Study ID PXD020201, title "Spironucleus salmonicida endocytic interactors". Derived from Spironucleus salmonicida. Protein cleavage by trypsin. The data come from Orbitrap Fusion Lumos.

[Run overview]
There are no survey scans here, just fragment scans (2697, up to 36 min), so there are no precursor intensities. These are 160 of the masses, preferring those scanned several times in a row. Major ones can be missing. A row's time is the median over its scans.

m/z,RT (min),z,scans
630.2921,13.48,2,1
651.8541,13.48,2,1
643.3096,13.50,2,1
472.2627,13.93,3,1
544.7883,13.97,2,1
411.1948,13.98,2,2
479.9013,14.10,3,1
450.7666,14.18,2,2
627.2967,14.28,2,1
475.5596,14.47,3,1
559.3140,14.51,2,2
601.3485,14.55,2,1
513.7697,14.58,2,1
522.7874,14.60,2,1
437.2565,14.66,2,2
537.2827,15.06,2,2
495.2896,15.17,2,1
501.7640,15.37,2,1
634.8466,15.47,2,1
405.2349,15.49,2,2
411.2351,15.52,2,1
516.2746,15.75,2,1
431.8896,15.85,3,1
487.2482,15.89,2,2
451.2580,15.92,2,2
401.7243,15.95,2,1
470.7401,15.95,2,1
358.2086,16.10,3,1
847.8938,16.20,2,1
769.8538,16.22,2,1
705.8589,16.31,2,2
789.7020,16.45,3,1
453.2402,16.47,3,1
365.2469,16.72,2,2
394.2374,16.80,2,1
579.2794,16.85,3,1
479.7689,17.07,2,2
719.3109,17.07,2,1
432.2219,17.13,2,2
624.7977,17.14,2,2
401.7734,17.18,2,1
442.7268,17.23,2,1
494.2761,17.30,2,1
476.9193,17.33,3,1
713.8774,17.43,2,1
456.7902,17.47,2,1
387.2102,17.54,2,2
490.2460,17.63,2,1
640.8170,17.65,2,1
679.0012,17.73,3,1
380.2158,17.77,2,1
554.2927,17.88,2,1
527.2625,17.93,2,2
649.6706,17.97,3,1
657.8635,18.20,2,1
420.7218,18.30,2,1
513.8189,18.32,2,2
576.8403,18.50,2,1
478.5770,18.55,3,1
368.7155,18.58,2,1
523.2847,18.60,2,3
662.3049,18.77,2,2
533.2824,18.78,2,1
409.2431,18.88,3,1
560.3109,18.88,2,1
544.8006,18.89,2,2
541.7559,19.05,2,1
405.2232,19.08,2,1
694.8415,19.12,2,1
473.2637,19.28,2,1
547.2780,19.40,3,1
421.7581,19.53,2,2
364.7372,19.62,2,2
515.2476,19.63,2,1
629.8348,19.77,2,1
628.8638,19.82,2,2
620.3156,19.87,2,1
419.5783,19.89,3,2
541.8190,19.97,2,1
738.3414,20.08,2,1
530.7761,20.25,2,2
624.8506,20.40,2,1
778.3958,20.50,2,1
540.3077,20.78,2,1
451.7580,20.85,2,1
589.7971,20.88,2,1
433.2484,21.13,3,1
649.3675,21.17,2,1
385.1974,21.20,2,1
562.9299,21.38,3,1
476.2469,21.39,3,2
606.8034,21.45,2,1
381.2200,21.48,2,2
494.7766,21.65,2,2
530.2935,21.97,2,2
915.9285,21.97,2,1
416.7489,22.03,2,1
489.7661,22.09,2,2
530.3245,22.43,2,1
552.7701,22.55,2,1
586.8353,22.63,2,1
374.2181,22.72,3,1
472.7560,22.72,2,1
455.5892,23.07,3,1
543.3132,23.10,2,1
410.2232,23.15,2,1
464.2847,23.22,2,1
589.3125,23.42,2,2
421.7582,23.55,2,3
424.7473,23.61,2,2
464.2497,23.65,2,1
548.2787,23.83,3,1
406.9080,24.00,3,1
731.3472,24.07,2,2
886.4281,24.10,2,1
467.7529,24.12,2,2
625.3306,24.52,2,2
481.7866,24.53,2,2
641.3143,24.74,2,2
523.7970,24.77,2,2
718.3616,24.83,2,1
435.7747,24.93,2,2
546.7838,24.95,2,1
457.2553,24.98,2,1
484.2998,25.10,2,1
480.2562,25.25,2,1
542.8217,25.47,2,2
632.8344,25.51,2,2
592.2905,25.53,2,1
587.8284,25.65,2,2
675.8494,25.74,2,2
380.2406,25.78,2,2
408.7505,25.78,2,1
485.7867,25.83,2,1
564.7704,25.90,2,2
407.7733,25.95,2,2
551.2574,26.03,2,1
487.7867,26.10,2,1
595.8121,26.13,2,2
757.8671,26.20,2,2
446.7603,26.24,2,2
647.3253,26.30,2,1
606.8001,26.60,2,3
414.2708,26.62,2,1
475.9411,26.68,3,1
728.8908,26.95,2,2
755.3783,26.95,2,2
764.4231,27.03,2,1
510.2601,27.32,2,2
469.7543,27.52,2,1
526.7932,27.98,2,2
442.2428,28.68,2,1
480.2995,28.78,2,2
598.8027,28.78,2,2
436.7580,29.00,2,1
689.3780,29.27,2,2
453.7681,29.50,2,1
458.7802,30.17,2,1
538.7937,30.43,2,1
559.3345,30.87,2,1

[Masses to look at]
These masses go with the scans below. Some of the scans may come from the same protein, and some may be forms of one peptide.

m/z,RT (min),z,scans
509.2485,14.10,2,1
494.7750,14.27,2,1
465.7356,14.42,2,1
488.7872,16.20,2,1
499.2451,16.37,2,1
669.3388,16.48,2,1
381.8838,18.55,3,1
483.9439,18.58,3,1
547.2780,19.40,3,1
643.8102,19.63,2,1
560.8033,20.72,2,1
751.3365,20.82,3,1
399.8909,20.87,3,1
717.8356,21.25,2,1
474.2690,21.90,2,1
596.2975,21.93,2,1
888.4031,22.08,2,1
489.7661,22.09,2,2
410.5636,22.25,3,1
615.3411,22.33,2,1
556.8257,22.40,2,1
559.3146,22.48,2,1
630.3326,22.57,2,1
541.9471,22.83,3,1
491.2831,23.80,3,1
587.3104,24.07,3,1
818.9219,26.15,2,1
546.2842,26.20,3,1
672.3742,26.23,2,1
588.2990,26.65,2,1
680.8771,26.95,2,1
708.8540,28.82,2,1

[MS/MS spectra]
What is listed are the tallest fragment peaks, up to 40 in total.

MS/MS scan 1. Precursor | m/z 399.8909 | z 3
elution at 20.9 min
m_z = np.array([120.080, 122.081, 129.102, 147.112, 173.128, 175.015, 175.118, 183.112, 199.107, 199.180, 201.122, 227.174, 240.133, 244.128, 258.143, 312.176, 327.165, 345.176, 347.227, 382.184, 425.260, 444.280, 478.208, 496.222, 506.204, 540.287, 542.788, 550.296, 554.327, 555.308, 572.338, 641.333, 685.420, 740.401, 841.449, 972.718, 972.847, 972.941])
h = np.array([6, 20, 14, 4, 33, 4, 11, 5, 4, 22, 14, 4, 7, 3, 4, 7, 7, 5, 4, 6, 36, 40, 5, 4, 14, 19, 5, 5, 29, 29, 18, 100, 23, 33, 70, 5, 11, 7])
Interpretation: LSGVTVTDLHR
ID confidence: near certain, 99%
Other possibilities: n/a
Fragment matches:
- 173.13: a2
- 175.12: y1
- 183.11: b2-H2O
- 201.12: b2
- 240.13: b3-H2O
- 244.13: internal-SGV
- 258.14: b3
- 312.18: y2
- 345.18: internal-SGVT
- 425.26: y3
- 540.29: y4
- 542.79: y10^2+
- 641.33: y5
- 740.40: y6
- 841.45: y7

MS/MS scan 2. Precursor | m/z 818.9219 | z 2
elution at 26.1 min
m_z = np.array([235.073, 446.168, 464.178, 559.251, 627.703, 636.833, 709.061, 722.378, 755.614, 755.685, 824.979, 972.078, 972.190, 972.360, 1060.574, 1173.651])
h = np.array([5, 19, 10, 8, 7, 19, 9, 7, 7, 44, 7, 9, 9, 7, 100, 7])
Interpretation: SM(+15.99)QTLPIQQSFNVK
ID confidence: very likely, 90%
Other possibilities: n/a
Fragment matches:
- 235.07: b2
- 446.17: b4-H2O
- 464.18: b4
- 559.25: b5-H2O
- 722.38: y6
- 1060.57: y9
- 1173.65: y10

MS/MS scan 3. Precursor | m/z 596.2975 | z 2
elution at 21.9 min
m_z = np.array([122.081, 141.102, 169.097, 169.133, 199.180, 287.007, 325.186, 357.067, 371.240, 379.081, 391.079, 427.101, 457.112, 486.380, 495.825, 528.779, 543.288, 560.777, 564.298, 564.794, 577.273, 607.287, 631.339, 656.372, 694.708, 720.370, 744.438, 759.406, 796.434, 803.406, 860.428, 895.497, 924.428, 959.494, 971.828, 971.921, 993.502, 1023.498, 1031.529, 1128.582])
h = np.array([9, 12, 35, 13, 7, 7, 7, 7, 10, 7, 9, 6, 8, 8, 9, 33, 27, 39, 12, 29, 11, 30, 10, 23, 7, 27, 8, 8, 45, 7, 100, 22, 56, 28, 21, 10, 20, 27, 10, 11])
Interpretation: APVGM(+15.99)IGDM(+15.99)LR
ID confidence: near certain, 99%
Other possibilities: n/a
Fragment matches:
- 141.10: a2
- 169.10: b2
- 325.19: b4
- 371.24: y3-CH4SO
- 528.78: y10-CH4SO^2+
- 543.29: y5-CH4SO
- 560.78: y10^2+
- 564.30: precursor-CH4SO^2+
- 607.29: y5
- 656.37: y6-CH4SO
- 720.37: y6
- 803.41: y7-CH4SO
- 860.43: y8-CH4SO
- 924.43: y8
- 959.49: y9-CH4SO
- 1023.50: y9

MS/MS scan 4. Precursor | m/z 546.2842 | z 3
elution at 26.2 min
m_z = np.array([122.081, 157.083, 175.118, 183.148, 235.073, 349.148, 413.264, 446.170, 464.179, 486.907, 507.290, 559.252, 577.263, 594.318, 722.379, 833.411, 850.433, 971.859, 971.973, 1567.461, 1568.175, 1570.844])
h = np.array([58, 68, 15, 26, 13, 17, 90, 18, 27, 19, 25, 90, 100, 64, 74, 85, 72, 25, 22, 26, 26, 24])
Same neutral mass as scan 2, in a different charge state and at about the same time. Recurring here: that scan's b2, b4 and y6.
Interpretation: SM(+15.99)QTLPIQQSFNVK
ID confidence: near certain, 99%
Other possibilities: n/a
Fragment matches:
- 235.07: b2
- 349.15: internal-SFN
- 446.17: b4-H2O
- 464.18: b4
- 507.29: y4
- 559.25: b5-H2O
- 577.26: b5
- 594.32: y5
- 722.38: y6
- 833.41: y7-NH3
- 850.43: y7

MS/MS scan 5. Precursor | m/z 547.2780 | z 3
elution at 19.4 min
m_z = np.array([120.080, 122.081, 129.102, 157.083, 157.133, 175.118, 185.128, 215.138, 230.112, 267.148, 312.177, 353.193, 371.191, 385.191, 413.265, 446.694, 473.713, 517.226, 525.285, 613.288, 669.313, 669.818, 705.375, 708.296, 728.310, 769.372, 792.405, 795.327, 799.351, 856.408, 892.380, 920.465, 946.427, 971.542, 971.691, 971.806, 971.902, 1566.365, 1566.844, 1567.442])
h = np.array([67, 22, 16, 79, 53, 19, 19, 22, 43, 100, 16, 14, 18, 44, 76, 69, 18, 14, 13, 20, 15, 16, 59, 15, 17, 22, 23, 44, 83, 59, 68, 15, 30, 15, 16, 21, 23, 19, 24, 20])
Interpretation: ALTQELQSPM(+15.99)NVHR
ID confidence: very likely, 90%
Other possibilities: n/a
Fragment matches:
- 157.13: a2
- 175.12: y1
- 185.13: b2
- 312.18: y2
- 353.19: y6-CH4SO^2+
- 385.19: y6^2+
- 525.29: y4
- 669.31: y11-NH3^2+
- 669.82: y11-NH3^2+ M+1
- 705.38: y6-CH4SO
- 769.37: y6
- 792.41: y7-CH4SO
- 856.41: y7
- 920.47: y8-CH4SO

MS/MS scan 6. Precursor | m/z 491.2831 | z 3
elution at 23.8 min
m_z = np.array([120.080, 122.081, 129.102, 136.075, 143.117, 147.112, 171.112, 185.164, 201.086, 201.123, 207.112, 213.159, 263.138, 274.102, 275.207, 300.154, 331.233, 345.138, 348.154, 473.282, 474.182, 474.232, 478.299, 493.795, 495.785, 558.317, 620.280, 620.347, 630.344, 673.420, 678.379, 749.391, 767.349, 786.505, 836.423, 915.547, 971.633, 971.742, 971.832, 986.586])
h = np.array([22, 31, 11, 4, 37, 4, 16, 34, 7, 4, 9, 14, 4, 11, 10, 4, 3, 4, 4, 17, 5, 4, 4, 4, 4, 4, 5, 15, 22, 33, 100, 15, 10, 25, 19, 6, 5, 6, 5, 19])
Interpretation: IVSGEAEIGEIVKK
ID confidence: near certain, 99%
Other possibilities: n/a
Fragment matches:
- 129.10: y1-H2O
- 147.11: y1
- 185.16: a2
- 213.16: b2
- 274.10: internal-SGE
- 275.21: y2
- 300.15: internal-EIG
- 345.14: internal-SGEA
- 493.80: y9^2+
- 558.32: y10^2+
- 630.34: y12^2+
- 673.42: y6
- 786.51: y7
- 915.55: y8
- 986.59: y9

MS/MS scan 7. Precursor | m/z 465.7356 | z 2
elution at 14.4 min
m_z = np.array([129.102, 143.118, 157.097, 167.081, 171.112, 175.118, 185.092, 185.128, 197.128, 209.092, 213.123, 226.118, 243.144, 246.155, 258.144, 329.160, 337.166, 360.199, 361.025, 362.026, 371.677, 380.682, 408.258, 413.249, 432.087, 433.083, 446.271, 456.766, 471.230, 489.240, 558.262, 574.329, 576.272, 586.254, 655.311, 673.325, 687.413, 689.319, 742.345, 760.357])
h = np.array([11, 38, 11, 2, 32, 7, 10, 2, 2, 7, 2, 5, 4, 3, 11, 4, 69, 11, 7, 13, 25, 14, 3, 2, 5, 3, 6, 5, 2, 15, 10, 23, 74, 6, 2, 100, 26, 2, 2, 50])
Interpretation: GLSPSENAR
ID confidence: near certain, 99%
Other possibilities: n/a
Fragment matches:
- 143.12: a2
- 157.10: internal-SP-CO
- 167.08: internal-SP-H2O
- 171.11: b2
- 175.12: y1
- 185.09: internal-SP
- 246.16: y2
- 258.14: b3
- 337.17: y6^2+
- 360.20: y3
- 371.68: y7-H2O^2+
- 380.68: y7^2+
- 471.23: y4-H2O
- 489.24: y4
- 558.26: y5-H2O
- 576.27: y5
- 655.31: y6-H2O
- 673.33: y6
- 742.35: y7-H2O
- 760.36: y7

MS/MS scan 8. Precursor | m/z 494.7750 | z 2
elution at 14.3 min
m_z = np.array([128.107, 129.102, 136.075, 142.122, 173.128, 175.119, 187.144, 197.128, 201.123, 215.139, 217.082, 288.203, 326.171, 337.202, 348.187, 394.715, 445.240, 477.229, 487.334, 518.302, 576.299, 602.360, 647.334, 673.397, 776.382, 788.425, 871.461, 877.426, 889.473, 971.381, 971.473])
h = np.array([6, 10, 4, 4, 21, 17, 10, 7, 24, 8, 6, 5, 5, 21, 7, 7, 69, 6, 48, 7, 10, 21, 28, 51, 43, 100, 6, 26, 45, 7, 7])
Interpretation: VTDADAKLR
ID confidence: near certain, 99%
Other possibilities: n/a
Fragment matches:
- 173.13: a2
- 175.12: y1
- 201.12: b2
- 217.08: internal-TD
- 288.20: y2
- 337.20: y6^2+
- 394.72: y7^2+
- 445.24: y8^2+
- 487.33: y4
- 602.36: y5
- 673.40: y6
- 788.43: y7
- 871.46: y8-H2O
- 889.47: y8
Probably co-isolated: ITEAVENSK, 2+, precursor 495.76. Ions: b2 215.14, y3 348.19, y4 477.23, y5 576.30, y6 647.33, y7 776.38, y8 877.43

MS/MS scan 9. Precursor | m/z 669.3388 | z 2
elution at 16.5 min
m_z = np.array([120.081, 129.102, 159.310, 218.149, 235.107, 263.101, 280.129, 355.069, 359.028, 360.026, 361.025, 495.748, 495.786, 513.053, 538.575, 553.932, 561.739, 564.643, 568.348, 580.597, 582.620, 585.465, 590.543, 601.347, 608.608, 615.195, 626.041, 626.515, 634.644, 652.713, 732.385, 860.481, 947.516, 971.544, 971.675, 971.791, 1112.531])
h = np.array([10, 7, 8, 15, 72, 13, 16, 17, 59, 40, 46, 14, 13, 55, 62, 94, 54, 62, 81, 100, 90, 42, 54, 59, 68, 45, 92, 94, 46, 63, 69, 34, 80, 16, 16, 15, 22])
Interpretation: DFQSKSEALNAK
ID confidence: very likely, 90%
Other possibilities: n/a
Fragment matches:
- 120.08: immonium F
- 129.10: y1-H2O
- 218.15: y2
- 235.11: a2
- 263.10: b2
- 732.39: y7
- 860.48: y8
- 947.52: y9

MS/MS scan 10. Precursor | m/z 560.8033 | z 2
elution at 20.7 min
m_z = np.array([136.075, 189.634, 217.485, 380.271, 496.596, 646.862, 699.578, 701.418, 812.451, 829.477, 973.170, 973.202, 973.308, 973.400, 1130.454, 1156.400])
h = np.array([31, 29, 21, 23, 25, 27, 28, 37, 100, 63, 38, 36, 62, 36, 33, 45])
Interpretation: YQQALQELK
ID confidence: very likely, 90%
Other possibilities: n/a
Fragment matches:
- 136.08: immonium Y
- 701.42: y6
- 812.45: y7-NH3
- 829.48: y7

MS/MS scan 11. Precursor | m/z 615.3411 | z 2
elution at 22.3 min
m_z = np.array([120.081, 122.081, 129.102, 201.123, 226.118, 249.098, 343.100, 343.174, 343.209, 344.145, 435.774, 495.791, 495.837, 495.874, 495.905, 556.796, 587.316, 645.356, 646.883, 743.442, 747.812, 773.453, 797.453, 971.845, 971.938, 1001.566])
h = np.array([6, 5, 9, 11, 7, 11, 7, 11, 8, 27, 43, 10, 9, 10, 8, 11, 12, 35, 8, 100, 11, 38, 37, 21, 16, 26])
Interpretation: VEDIKEDLIR
ID confidence: very likely, 90%
Other possibilities: n/a
Fragment matches:
- 201.12: a2
- 344.15: b3
- 556.80: y9-H2O^2+
- 645.36: y5
- 773.45: y6
- 1001.57: y8

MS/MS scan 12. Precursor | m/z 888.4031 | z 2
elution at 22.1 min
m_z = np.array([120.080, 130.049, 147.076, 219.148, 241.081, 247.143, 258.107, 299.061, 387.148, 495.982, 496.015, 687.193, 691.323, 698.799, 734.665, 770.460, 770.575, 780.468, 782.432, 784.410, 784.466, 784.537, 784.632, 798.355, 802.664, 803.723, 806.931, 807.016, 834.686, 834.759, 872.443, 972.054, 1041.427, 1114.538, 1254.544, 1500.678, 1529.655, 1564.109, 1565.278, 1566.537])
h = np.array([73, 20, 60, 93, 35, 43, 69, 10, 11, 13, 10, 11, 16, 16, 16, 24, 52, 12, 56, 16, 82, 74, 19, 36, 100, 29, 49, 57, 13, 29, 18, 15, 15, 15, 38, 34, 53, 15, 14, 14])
Interpretation: FVGGGFAVHQNQEEEQ
ID confidence: very likely, 90%
Other possibilities: n/a
Fragment matches:
- 120.08: immonium F
- 130.05: y1-NH3
- 147.08: y1
- 219.15: a2
- 247.14: b2
- 258.11: y2-H2O
- 387.15: y3-H2O
- 872.44: b9
- 1041.43: y8
- 1114.54: b11
- 1500.68: b14
- 1529.66: y14

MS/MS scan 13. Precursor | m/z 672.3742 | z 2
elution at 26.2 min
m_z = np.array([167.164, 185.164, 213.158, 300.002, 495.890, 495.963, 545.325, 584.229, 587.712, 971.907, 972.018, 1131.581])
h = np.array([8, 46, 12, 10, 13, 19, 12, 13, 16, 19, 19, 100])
Interpretation: IVSGEAEIGEIVK
ID confidence: toss-up, 60%
Other possibilities: n/a
Fragment matches:
- 185.16: a2
- 213.16: b2
- 545.33: y5
- 1131.58: y11

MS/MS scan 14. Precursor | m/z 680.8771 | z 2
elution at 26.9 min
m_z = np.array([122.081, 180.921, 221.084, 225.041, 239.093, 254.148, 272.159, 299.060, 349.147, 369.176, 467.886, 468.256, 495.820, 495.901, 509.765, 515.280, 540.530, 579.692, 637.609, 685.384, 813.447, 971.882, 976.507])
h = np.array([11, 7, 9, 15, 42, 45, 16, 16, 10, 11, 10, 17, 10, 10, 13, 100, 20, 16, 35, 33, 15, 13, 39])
Interpretation: GTLLYQGIPGDVK
ID confidence: very likely, 90%
Other possibilities: n/a
Fragment matches:
- 254.15: b3-H2O
- 272.16: b3
- 349.15: internal-YQG
- 369.18: internal-PGDV
- 515.28: y5
- 685.38: y7
- 813.45: y8
- 976.51: y9

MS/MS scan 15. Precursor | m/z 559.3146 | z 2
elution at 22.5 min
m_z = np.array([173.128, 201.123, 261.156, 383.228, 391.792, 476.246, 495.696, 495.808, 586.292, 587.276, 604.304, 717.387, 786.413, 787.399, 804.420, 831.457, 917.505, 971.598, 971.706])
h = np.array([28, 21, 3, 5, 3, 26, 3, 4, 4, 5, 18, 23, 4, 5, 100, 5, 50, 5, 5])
Interpretation: SLISLQSQNK
ID confidence: near certain, 99%
Other possibilities: n/a
Fragment matches:
- 173.13: a2
- 201.12: b2
- 261.16: y2
- 383.23: b4-H2O
- 476.25: y4
- 586.29: y5-H2O
- 587.28: y5-NH3
- 604.30: y5
- 717.39: y6
- 786.41: y7-H2O
- 787.40: y7-NH3
- 804.42: y7
- 917.51: y8

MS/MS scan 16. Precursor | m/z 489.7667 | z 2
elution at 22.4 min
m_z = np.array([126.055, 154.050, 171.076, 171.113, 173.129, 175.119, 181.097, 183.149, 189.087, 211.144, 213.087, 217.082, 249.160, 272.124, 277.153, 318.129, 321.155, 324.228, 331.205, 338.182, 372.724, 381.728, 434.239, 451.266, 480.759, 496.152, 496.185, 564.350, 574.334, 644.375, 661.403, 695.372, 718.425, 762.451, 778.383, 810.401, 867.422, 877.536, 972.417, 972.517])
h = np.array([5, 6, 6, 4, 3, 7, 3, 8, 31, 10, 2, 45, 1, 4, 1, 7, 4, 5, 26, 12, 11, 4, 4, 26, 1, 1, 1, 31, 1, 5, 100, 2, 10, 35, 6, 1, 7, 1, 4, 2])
Interpretation: SETPLIYR
ID confidence: near certain, 99%
Other possibilities: n/a
Fragment matches:
- 175.12: y1
- 183.15: internal-PL-CO
- 189.09: a2
- 211.14: internal-PL
- 217.08: b2
- 249.16: internal-IY-CO
- 277.15: internal-IY
- 318.13: b3
- 321.16: y2-NH3
- 324.23: internal-PLI
- 331.21: y5^2+
- 338.18: y2
- 372.72: y6-H2O^2+
- 381.73: y6^2+
- 434.24: y3-NH3
- 451.27: y3
- 480.76: precursor-H2O^2+
- 564.35: y4
- 644.38: y5-NH3
- 661.40: y5
- 762.45: y6

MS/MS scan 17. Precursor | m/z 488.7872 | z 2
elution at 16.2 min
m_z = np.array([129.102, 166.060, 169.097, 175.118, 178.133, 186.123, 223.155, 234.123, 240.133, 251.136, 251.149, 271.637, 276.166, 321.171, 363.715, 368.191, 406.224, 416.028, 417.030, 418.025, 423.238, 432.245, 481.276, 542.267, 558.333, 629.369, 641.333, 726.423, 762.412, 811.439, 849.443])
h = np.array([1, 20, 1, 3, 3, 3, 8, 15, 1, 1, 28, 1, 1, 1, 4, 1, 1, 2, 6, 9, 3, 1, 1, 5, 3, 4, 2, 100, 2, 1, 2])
Interpretation: IHPAAQLAR
ID confidence: very likely, 90%
Other possibilities: n/a
Fragment matches:
- 169.10: internal-PA
- 175.12: y1
- 223.16: a2
- 240.13: internal-PAA
- 251.15: b2
- 363.72: y7^2+
- 368.19: internal-PAAQ
- 432.25: y8^2+
- 481.28: internal-PAAQL
- 558.33: y5
- 629.37: y6
- 726.42: y7

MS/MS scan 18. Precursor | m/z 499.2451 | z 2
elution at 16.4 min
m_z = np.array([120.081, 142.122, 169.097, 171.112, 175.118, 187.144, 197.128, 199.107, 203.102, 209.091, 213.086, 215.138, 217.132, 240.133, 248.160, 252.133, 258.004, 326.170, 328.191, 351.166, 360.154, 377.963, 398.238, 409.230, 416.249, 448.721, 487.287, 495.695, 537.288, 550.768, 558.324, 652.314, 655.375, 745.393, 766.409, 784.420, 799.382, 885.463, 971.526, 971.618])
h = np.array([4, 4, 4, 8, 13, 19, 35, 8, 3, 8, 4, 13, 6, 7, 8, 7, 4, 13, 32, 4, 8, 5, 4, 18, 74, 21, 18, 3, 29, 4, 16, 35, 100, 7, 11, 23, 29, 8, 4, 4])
Interpretation: TPFDGAPHR
ID confidence: near certain, 99%
Other possibilities: n/a
Fragment matches:
- 120.08: immonium F
- 171.11: a2
- 175.12: y1
- 199.11: b2
- 360.15: internal-PFD
- 409.23: y3
- 448.72: y8^2+
- 537.29: y5
- 652.31: y6
- 799.38: y7
Probably co-isolated: LTEPAAPATK, 2+, precursor 499.78. Ions: b2 215.14, y2 248.16, y4 416.25, y5 487.29, y6 558.32, y7 655.38, y8 784.42, y9 885.46

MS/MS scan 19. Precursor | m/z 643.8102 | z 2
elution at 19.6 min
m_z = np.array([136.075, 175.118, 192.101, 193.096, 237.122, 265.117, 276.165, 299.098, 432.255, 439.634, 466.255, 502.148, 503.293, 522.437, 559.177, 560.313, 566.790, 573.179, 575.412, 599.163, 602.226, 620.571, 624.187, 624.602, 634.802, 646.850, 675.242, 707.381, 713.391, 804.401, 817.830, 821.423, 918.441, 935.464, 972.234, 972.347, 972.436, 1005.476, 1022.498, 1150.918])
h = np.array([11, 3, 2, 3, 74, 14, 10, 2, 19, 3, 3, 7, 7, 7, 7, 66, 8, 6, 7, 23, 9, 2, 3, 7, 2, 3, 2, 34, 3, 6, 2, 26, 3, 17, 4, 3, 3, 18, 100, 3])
Interpretation: TYSNNFGAGVTR
ID confidence: near certain, 99%
Other possibilities: n/a
Fragment matches:
- 136.08: immonium Y
- 175.12: y1
- 237.12: a2
- 265.12: b2
- 276.17: y2
- 432.26: y4
- 503.29: y5
- 560.31: y6
- 634.80: precursor-H2O^2+
- 707.38: y7
- 804.40: y8-NH3
- 821.42: y8
- 918.44: y9-NH3
- 935.46: y9
- 1005.48: y10-NH3
- 1022.50: y10

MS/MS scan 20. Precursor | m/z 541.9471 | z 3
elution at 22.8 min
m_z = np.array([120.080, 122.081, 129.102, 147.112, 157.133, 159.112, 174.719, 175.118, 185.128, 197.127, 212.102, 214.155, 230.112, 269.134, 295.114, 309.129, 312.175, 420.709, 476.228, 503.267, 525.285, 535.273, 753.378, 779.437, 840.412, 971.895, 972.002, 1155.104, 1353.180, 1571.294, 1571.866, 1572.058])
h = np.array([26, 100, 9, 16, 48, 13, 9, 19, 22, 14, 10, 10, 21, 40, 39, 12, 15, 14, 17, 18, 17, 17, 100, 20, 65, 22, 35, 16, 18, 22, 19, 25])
Against scan 5, this peptide measures about 15.99 Da lighter. Recurring here: that scan's b2, y1, y2 and y4. Shifted by that mass: scan 5's y6 to 753.38, y7 to 840.41.
Interpretation: ALTQELQSPMNVHR
ID confidence: very likely, 90%
Other possibilities: n/a
Fragment matches:
- 157.13: a2
- 175.12: y1
- 185.13: b2
- 312.18: y2
- 420.71: y7^2+
- 476.23: y8-NH3^2+
- 525.29: y4
- 753.38: y6
- 840.41: y7

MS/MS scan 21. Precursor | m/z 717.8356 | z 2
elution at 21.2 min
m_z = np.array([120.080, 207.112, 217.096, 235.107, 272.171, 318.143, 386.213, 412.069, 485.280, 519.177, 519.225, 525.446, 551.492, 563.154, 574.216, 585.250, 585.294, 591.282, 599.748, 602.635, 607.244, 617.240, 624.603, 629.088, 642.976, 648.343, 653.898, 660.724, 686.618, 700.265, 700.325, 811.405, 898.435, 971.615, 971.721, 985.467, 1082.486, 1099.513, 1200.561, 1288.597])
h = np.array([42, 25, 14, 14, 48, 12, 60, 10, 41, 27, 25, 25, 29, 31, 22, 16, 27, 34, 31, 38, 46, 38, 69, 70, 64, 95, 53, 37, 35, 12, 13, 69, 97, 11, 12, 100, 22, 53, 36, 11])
Interpretation: FSTNSSYYVNPR
ID confidence: near certain, 99%
Other possibilities: n/a
Fragment matches:
- 120.08: immonium F
- 207.11: a2
- 217.10: b2-H2O
- 235.11: b2
- 272.17: y2
- 318.14: b3-H2O
- 386.21: y3
- 485.28: y4
- 648.34: y5
- 811.41: y6
- 898.44: y7
- 985.47: y8
- 1082.49: y9-NH3
- 1099.51: y9
- 1200.56: y10

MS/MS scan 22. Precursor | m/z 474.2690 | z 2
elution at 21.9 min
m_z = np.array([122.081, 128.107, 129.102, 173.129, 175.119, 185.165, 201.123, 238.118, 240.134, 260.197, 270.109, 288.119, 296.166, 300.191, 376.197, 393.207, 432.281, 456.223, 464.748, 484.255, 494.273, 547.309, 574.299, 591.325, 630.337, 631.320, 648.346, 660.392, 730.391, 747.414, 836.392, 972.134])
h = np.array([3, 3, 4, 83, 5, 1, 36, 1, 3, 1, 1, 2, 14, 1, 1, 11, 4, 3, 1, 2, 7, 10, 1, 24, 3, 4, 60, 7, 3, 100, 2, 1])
Interpretation: TVVGPTFAR
ID confidence: near certain, 99%
Other possibilities: n/a
Fragment matches:
- 173.13: a2
- 175.12: y1
- 201.12: b2
- 296.17: y5^2+
- 300.19: b3
- 376.20: y3-NH3
- 494.27: y4
- 574.30: y5-NH3
- 591.33: y5
- 630.34: y6-H2O
- 631.32: y6-NH3
- 648.35: y6
- 730.39: y7-NH3
- 747.41: y7

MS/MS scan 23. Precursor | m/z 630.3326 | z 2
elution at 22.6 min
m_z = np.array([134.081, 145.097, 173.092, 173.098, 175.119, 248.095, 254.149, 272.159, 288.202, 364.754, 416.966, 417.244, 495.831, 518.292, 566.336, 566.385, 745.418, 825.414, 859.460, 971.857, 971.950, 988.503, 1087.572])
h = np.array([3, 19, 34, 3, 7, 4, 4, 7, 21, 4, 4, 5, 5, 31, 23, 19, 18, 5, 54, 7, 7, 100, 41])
Interpretation: TAVENNLTELR
ID confidence: near certain, 99%
Other possibilities: n/a
Fragment matches:
- 145.10: a2
- 173.09: b2
- 175.12: y1
- 254.15: b3-H2O
- 272.16: b3
- 288.20: y2
- 417.24: y3
- 518.29: y4
- 745.42: y6
- 825.41: b8-H2O
- 859.46: y7
- 988.50: y8
- 1087.57: y9

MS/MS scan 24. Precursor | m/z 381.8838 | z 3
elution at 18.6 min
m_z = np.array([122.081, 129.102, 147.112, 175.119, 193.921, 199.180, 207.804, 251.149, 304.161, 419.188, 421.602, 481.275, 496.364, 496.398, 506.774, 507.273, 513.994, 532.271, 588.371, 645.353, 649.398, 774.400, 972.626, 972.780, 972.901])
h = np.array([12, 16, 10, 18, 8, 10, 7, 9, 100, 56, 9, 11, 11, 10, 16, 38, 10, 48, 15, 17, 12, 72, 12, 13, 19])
Interpretation: LQKELLDER
ID confidence: near certain, 99%
Other possibilities: n/a
Fragment matches:
- 175.12: y1
- 304.16: y2
- 419.19: y3
- 481.28: b4-H2O
- 506.77: y8-H2O^2+
- 532.27: y4
- 645.35: y5
- 774.40: y6

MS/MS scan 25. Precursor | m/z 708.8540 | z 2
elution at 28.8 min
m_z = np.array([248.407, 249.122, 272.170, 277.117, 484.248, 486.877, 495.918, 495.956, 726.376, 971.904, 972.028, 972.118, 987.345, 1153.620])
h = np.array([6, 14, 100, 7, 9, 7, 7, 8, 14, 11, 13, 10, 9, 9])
Interpretation: EFVDSIEIPDPR
ID confidence: very likely, 90%
Other possibilities: n/a
Fragment matches:
- 249.12: a2
- 272.17: y2
- 277.12: b2
- 484.25: y4
- 726.38: y6

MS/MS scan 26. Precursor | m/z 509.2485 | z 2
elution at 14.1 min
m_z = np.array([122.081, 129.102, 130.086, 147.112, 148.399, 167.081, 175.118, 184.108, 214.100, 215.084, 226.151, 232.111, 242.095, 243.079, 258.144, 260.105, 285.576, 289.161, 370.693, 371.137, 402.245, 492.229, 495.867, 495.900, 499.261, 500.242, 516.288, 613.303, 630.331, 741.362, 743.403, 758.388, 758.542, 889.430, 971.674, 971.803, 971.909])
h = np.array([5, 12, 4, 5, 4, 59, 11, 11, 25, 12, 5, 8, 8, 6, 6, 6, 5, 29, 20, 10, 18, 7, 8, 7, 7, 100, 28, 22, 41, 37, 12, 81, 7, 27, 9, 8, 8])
Interpretation: QMQNNLNR
ID confidence: near certain, 99%
Other possibilities: n/a
Fragment matches:
- 175.12: y1
- 232.11: a2
- 242.10: b2-H2O
- 243.08: b2-NH3
- 260.11: b2
- 289.16: y2
- 371.14: b3-NH3
- 402.25: y3
- 499.26: y4-NH3
- 500.24: precursor-H2O^2+
- 516.29: y4
- 613.30: y5-NH3
- 630.33: y5
- 741.36: y6-NH3
- 758.39: y6
- 889.43: y7

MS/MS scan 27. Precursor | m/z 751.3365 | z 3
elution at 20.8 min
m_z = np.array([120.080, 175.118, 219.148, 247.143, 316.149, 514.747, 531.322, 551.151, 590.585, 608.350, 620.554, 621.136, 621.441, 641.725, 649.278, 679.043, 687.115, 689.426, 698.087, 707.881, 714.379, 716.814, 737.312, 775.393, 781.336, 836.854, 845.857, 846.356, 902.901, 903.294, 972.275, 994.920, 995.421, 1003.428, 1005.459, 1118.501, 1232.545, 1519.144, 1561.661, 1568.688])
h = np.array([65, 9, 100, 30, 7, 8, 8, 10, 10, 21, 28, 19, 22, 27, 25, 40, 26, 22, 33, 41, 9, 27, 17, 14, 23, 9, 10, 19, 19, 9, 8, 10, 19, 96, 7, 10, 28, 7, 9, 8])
Interpretation: FVSDLEEAENNNDDEVEKR
ID confidence: near certain, 99%
Other possibilities: n/a
Fragment matches:
- 120.08: immonium F
- 175.12: y1
- 219.15: a2
- 247.14: b2
- 316.15: internal-SDL
- 531.32: y4
- 716.81: y12^2+
- 775.39: y6
- 781.34: y13^2+
- 836.85: y14-H2O^2+
- 845.86: y14^2+
- 846.36: y14^2+ M+1
- 994.92: y17-NH3^2+
- 995.42: y17-NH3^2+ M+1
- 1003.43: y17^2+
- 1118.50: y9
- 1232.55: y10
- 1561.66: y13

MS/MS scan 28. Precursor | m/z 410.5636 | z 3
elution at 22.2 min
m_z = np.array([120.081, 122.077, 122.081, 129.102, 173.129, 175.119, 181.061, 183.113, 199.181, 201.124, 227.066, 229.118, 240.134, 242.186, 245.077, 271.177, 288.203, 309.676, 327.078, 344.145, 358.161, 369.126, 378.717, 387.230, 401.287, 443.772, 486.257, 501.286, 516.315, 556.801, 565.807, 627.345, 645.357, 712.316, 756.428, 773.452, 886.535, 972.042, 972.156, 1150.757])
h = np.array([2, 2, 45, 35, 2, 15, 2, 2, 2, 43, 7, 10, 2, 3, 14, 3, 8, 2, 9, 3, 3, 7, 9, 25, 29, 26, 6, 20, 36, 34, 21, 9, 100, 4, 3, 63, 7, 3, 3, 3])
Same neutral mass as scan 11, at another charge and at about the same time. The peaks in common include scan 11's b3, y5 and y6.
Interpretation: VEDIKEDLIR
ID confidence: near certain, 99%
Other possibilities: n/a
Fragment matches:
- 175.12: y1
- 201.12: a2
- 227.07: internal-ED-H2O
- 229.12: b2
- 242.19: internal-IK
- 245.08: internal-ED
- 271.18: y2-NH3
- 288.20: y2
- 344.15: b3
- 358.16: internal-EDI
- 378.72: y6-NH3^2+
- 387.23: y6^2+
- 401.29: y3
- 443.77: y7^2+
- 486.26: internal-EDIK
- 501.29: y8^2+
- 516.32: y4
- 556.80: y9-H2O^2+
- 565.81: y9^2+
- 627.35: y5-H2O
- 645.36: y5
- 756.43: y6-NH3
- 773.45: y6
- 886.54: y7

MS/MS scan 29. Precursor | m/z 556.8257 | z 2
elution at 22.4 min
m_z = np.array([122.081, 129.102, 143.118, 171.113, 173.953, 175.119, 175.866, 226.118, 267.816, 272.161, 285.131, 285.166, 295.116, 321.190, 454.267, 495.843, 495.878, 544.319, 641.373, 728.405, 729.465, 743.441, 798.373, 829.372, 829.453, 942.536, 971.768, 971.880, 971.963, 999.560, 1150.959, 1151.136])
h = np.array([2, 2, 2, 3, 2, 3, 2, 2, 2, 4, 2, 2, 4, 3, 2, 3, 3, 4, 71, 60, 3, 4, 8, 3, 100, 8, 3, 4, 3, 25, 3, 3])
Interpretation: LGITSPQQIR
ID confidence: near certain, 99%
Other possibilities: n/a
Fragment matches:
- 143.12: a2
- 171.11: b2
- 175.12: y1
- 226.12: internal-PQ
- 272.16: internal-GIT
- 321.19: y5^2+
- 454.27: b5-H2O
- 544.32: y4
- 641.37: y5
- 728.41: y6
- 829.45: y7
- 942.54: y8
- 999.56: y9

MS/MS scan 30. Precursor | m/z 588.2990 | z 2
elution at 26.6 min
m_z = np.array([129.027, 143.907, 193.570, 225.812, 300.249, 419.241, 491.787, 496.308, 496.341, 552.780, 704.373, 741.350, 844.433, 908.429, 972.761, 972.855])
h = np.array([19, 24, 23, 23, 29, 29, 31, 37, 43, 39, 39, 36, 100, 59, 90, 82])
Relative to scan 3, this peptide measures about 16.00 Da lighter. Moved by the same mass, divided by the ion's charge: that scan's y6 to 704.37, y8 to 908.43, y10^2+ to 552.78.
Interpretation: APVGM(+15.99)IGDMLR
ID confidence: very likely, 90%
Other possibilities: n/a
Fragment matches:
- 419.24: y3
- 552.78: y10^2+
- 704.37: y6
- 844.43: y8-CH4SO
- 908.43: y8

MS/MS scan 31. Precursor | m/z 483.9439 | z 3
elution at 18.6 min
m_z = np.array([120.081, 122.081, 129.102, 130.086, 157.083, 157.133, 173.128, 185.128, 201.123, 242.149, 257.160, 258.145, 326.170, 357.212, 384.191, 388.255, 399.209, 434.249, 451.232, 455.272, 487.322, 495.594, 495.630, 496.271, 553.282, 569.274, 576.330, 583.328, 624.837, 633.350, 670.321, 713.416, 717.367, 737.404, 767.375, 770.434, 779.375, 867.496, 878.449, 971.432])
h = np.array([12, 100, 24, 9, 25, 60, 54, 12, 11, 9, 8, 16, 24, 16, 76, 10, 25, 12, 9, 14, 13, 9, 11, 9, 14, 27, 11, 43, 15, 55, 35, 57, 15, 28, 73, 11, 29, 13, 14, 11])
Interpretation: ALNRQPGPEVLQK
ID confidence: near certain, 99%
Other possibilities: n/a
Fragment matches:
- 129.10: y1-H2O
- 130.09: y1-NH3
- 157.13: a2
- 185.13: b2
- 257.16: y2-H2O
- 258.15: y2-NH3
- 326.17: internal-PEV
- 357.21: y6^2+
- 388.26: y3
- 399.21: internal-NRQ
- 434.25: y8^2+
- 455.27: b4
- 487.32: y4
- 576.33: y10^2+
- 583.33: b5
- 624.84: y11-NH3^2+
- 633.35: y11^2+
- 713.42: y6
- 737.40: b7
- 770.43: y7
- 867.50: y8

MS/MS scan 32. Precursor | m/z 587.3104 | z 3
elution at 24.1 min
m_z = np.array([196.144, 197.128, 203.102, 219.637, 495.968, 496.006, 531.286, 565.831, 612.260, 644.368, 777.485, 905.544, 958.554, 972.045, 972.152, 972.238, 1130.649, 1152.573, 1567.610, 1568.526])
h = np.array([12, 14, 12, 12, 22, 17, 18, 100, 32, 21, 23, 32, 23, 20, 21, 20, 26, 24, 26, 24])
Interpretation: QLEGSDPQQFELIKK
ID confidence: toss-up, 60%
Other possibilities: n/a
Fragment matches:
- 565.83: y9^2+
- 612.26: b6-H2O
- 777.49: y6
- 905.54: y7
- 1130.65: y9

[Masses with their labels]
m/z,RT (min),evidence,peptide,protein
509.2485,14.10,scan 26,QMQNNLNR,Flagellar associated protein (V6LRH8)
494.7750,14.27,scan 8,VTDADAKLR,Flagellar associated protein (V6LRH8)
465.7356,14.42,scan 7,GLSPSENAR,Cilia- and flagella-associated protein 251 (V6M1D9)
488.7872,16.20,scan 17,IHPAAQLAR,Cilia- and flagella-associated protein 251 (V6M1D9)
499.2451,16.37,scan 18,TPFDGAPHR,Cilia- and flagella-associated protein 251 (V6M1D9)
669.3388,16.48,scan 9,DFQSKSEALNAK,Cilia- and flagella-associated protein 251 (V6M1D9)
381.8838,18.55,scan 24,LQKELLDER,Flagellar associated protein (V6LRH8)
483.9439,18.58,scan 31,ALNRQPGPEVLQK,Flagellar associated protein (V6LRH8)
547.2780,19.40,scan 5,ALTQELQSPM(+15.99)NVHR,Flagellar associated protein (V6LRH8)
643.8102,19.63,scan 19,TYSNNFGAGVTR,Cilia- and flagella-associated protein 251 (V6M1D9)
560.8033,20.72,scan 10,YQQALQELK,Flagellar associated protein (V6LRH8)
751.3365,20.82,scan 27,FVSDLEEAENNNDDEVEKR,Cilia- and flagella-associated protein 251 (V6M1D9)
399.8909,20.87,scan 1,LSGVTVTDLHR,isoleucine--tRNA ligase (V6LIT6)
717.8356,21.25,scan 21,FSTNSSYYVNPR,Cilia- and flagella-associated protein 251 (V6M1D9)
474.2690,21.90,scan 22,TVVGPTFAR,Cilia- and flagella-associated protein 251 (V6M1D9)
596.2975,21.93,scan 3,APVGM(+15.99)IGDM(+15.99)LR,Cilia- and flagella-associated protein 251 (V6M1D9)
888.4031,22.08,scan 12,FVGGGFAVHQNQEEEQ,Flagellar associated protein (V6LRH8)
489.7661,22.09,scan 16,SETPLIYR,isoleucine--tRNA ligase (V6LIT6)
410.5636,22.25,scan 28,VEDIKEDLIR,isoleucine--tRNA ligase (V6LIT6)
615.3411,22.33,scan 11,VEDIKEDLIR,isoleucine--tRNA ligase (V6LIT6)
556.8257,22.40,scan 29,LGITSPQQIR,isoleucine--tRNA ligase (V6LIT6)
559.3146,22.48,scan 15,SLISLQSQNK,Cilia- and flagella-associated protein 251 (V6M1D9)
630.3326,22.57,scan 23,TAVENNLTELR,Flagellar associated protein (V6LRH8)
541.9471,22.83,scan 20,ALTQELQSPMNVHR,Flagellar associated protein (V6LRH8)
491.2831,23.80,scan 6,IVSGEAEIGEIVKK,isoleucine--tRNA ligase (V6LIT6)
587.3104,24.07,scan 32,QLEGSDPQQFELIKK (uncertain),"Flagellar associated protein (V6LRH8), if the peptide is right"
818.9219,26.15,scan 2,SM(+15.99)QTLPIQQSFNVK,Cilia- and flagella-associated protein 251 (V6M1D9)
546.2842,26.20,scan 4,SM(+15.99)QTLPIQQSFNVK,Cilia- and flagella-associated protein 251 (V6M1D9)
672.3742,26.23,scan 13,IVSGEAEIGEIVK (uncertain),"isoleucine--tRNA ligase (V6LIT6), if the peptide is right"
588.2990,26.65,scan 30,APVGM(+15.99)IGDMLR,Cilia- and flagella-associated protein 251 (V6M1D9)
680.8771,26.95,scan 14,GTLLYQGIPGDVK,Cilia- and flagella-associated protein 251 (V6M1D9)
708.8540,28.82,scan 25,EFVDSIEIPDPR,isoleucine--tRNA ligase (V6LIT6)

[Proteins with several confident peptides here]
- Scans 1, 6, 11, 16, 25, 28 and 29: 6 peptides of isoleucine--tRNA ligase (SS50377_15466, V6LIT6). These scans cover residues 105-114, 413-420, 429-438, 500-522 and 1029-1042 of its 1076 residues. Scan 13 may belong here too.
- Scans 2, 3, 4, 7, 9, 14, 15, 17, 18, 19, 21, 22, 27 and 30: 12 peptides of Cilia- and flagella-associated protein 251 (SS50377_12953, V6M1D9). These scans cover residues 98-109, 427-438, 474-486, 493-506, 726-744, 751-759, 898-907, 987-998, 1008-1016, 1090-1098 and 1202-1221 of its 1438 residues.
- Scans 5, 8, 10, 12, 20, 23, 24, 26 and 31: 8 peptides of Flagellar associated protein (SS50377_12676, V6LRH8). These scans cover residues 234-244, 336-343, 471-479, 492-500, 701-709, 714-727, 779-791 and 879-894 of its 894 residues. Scan 32 may belong here too.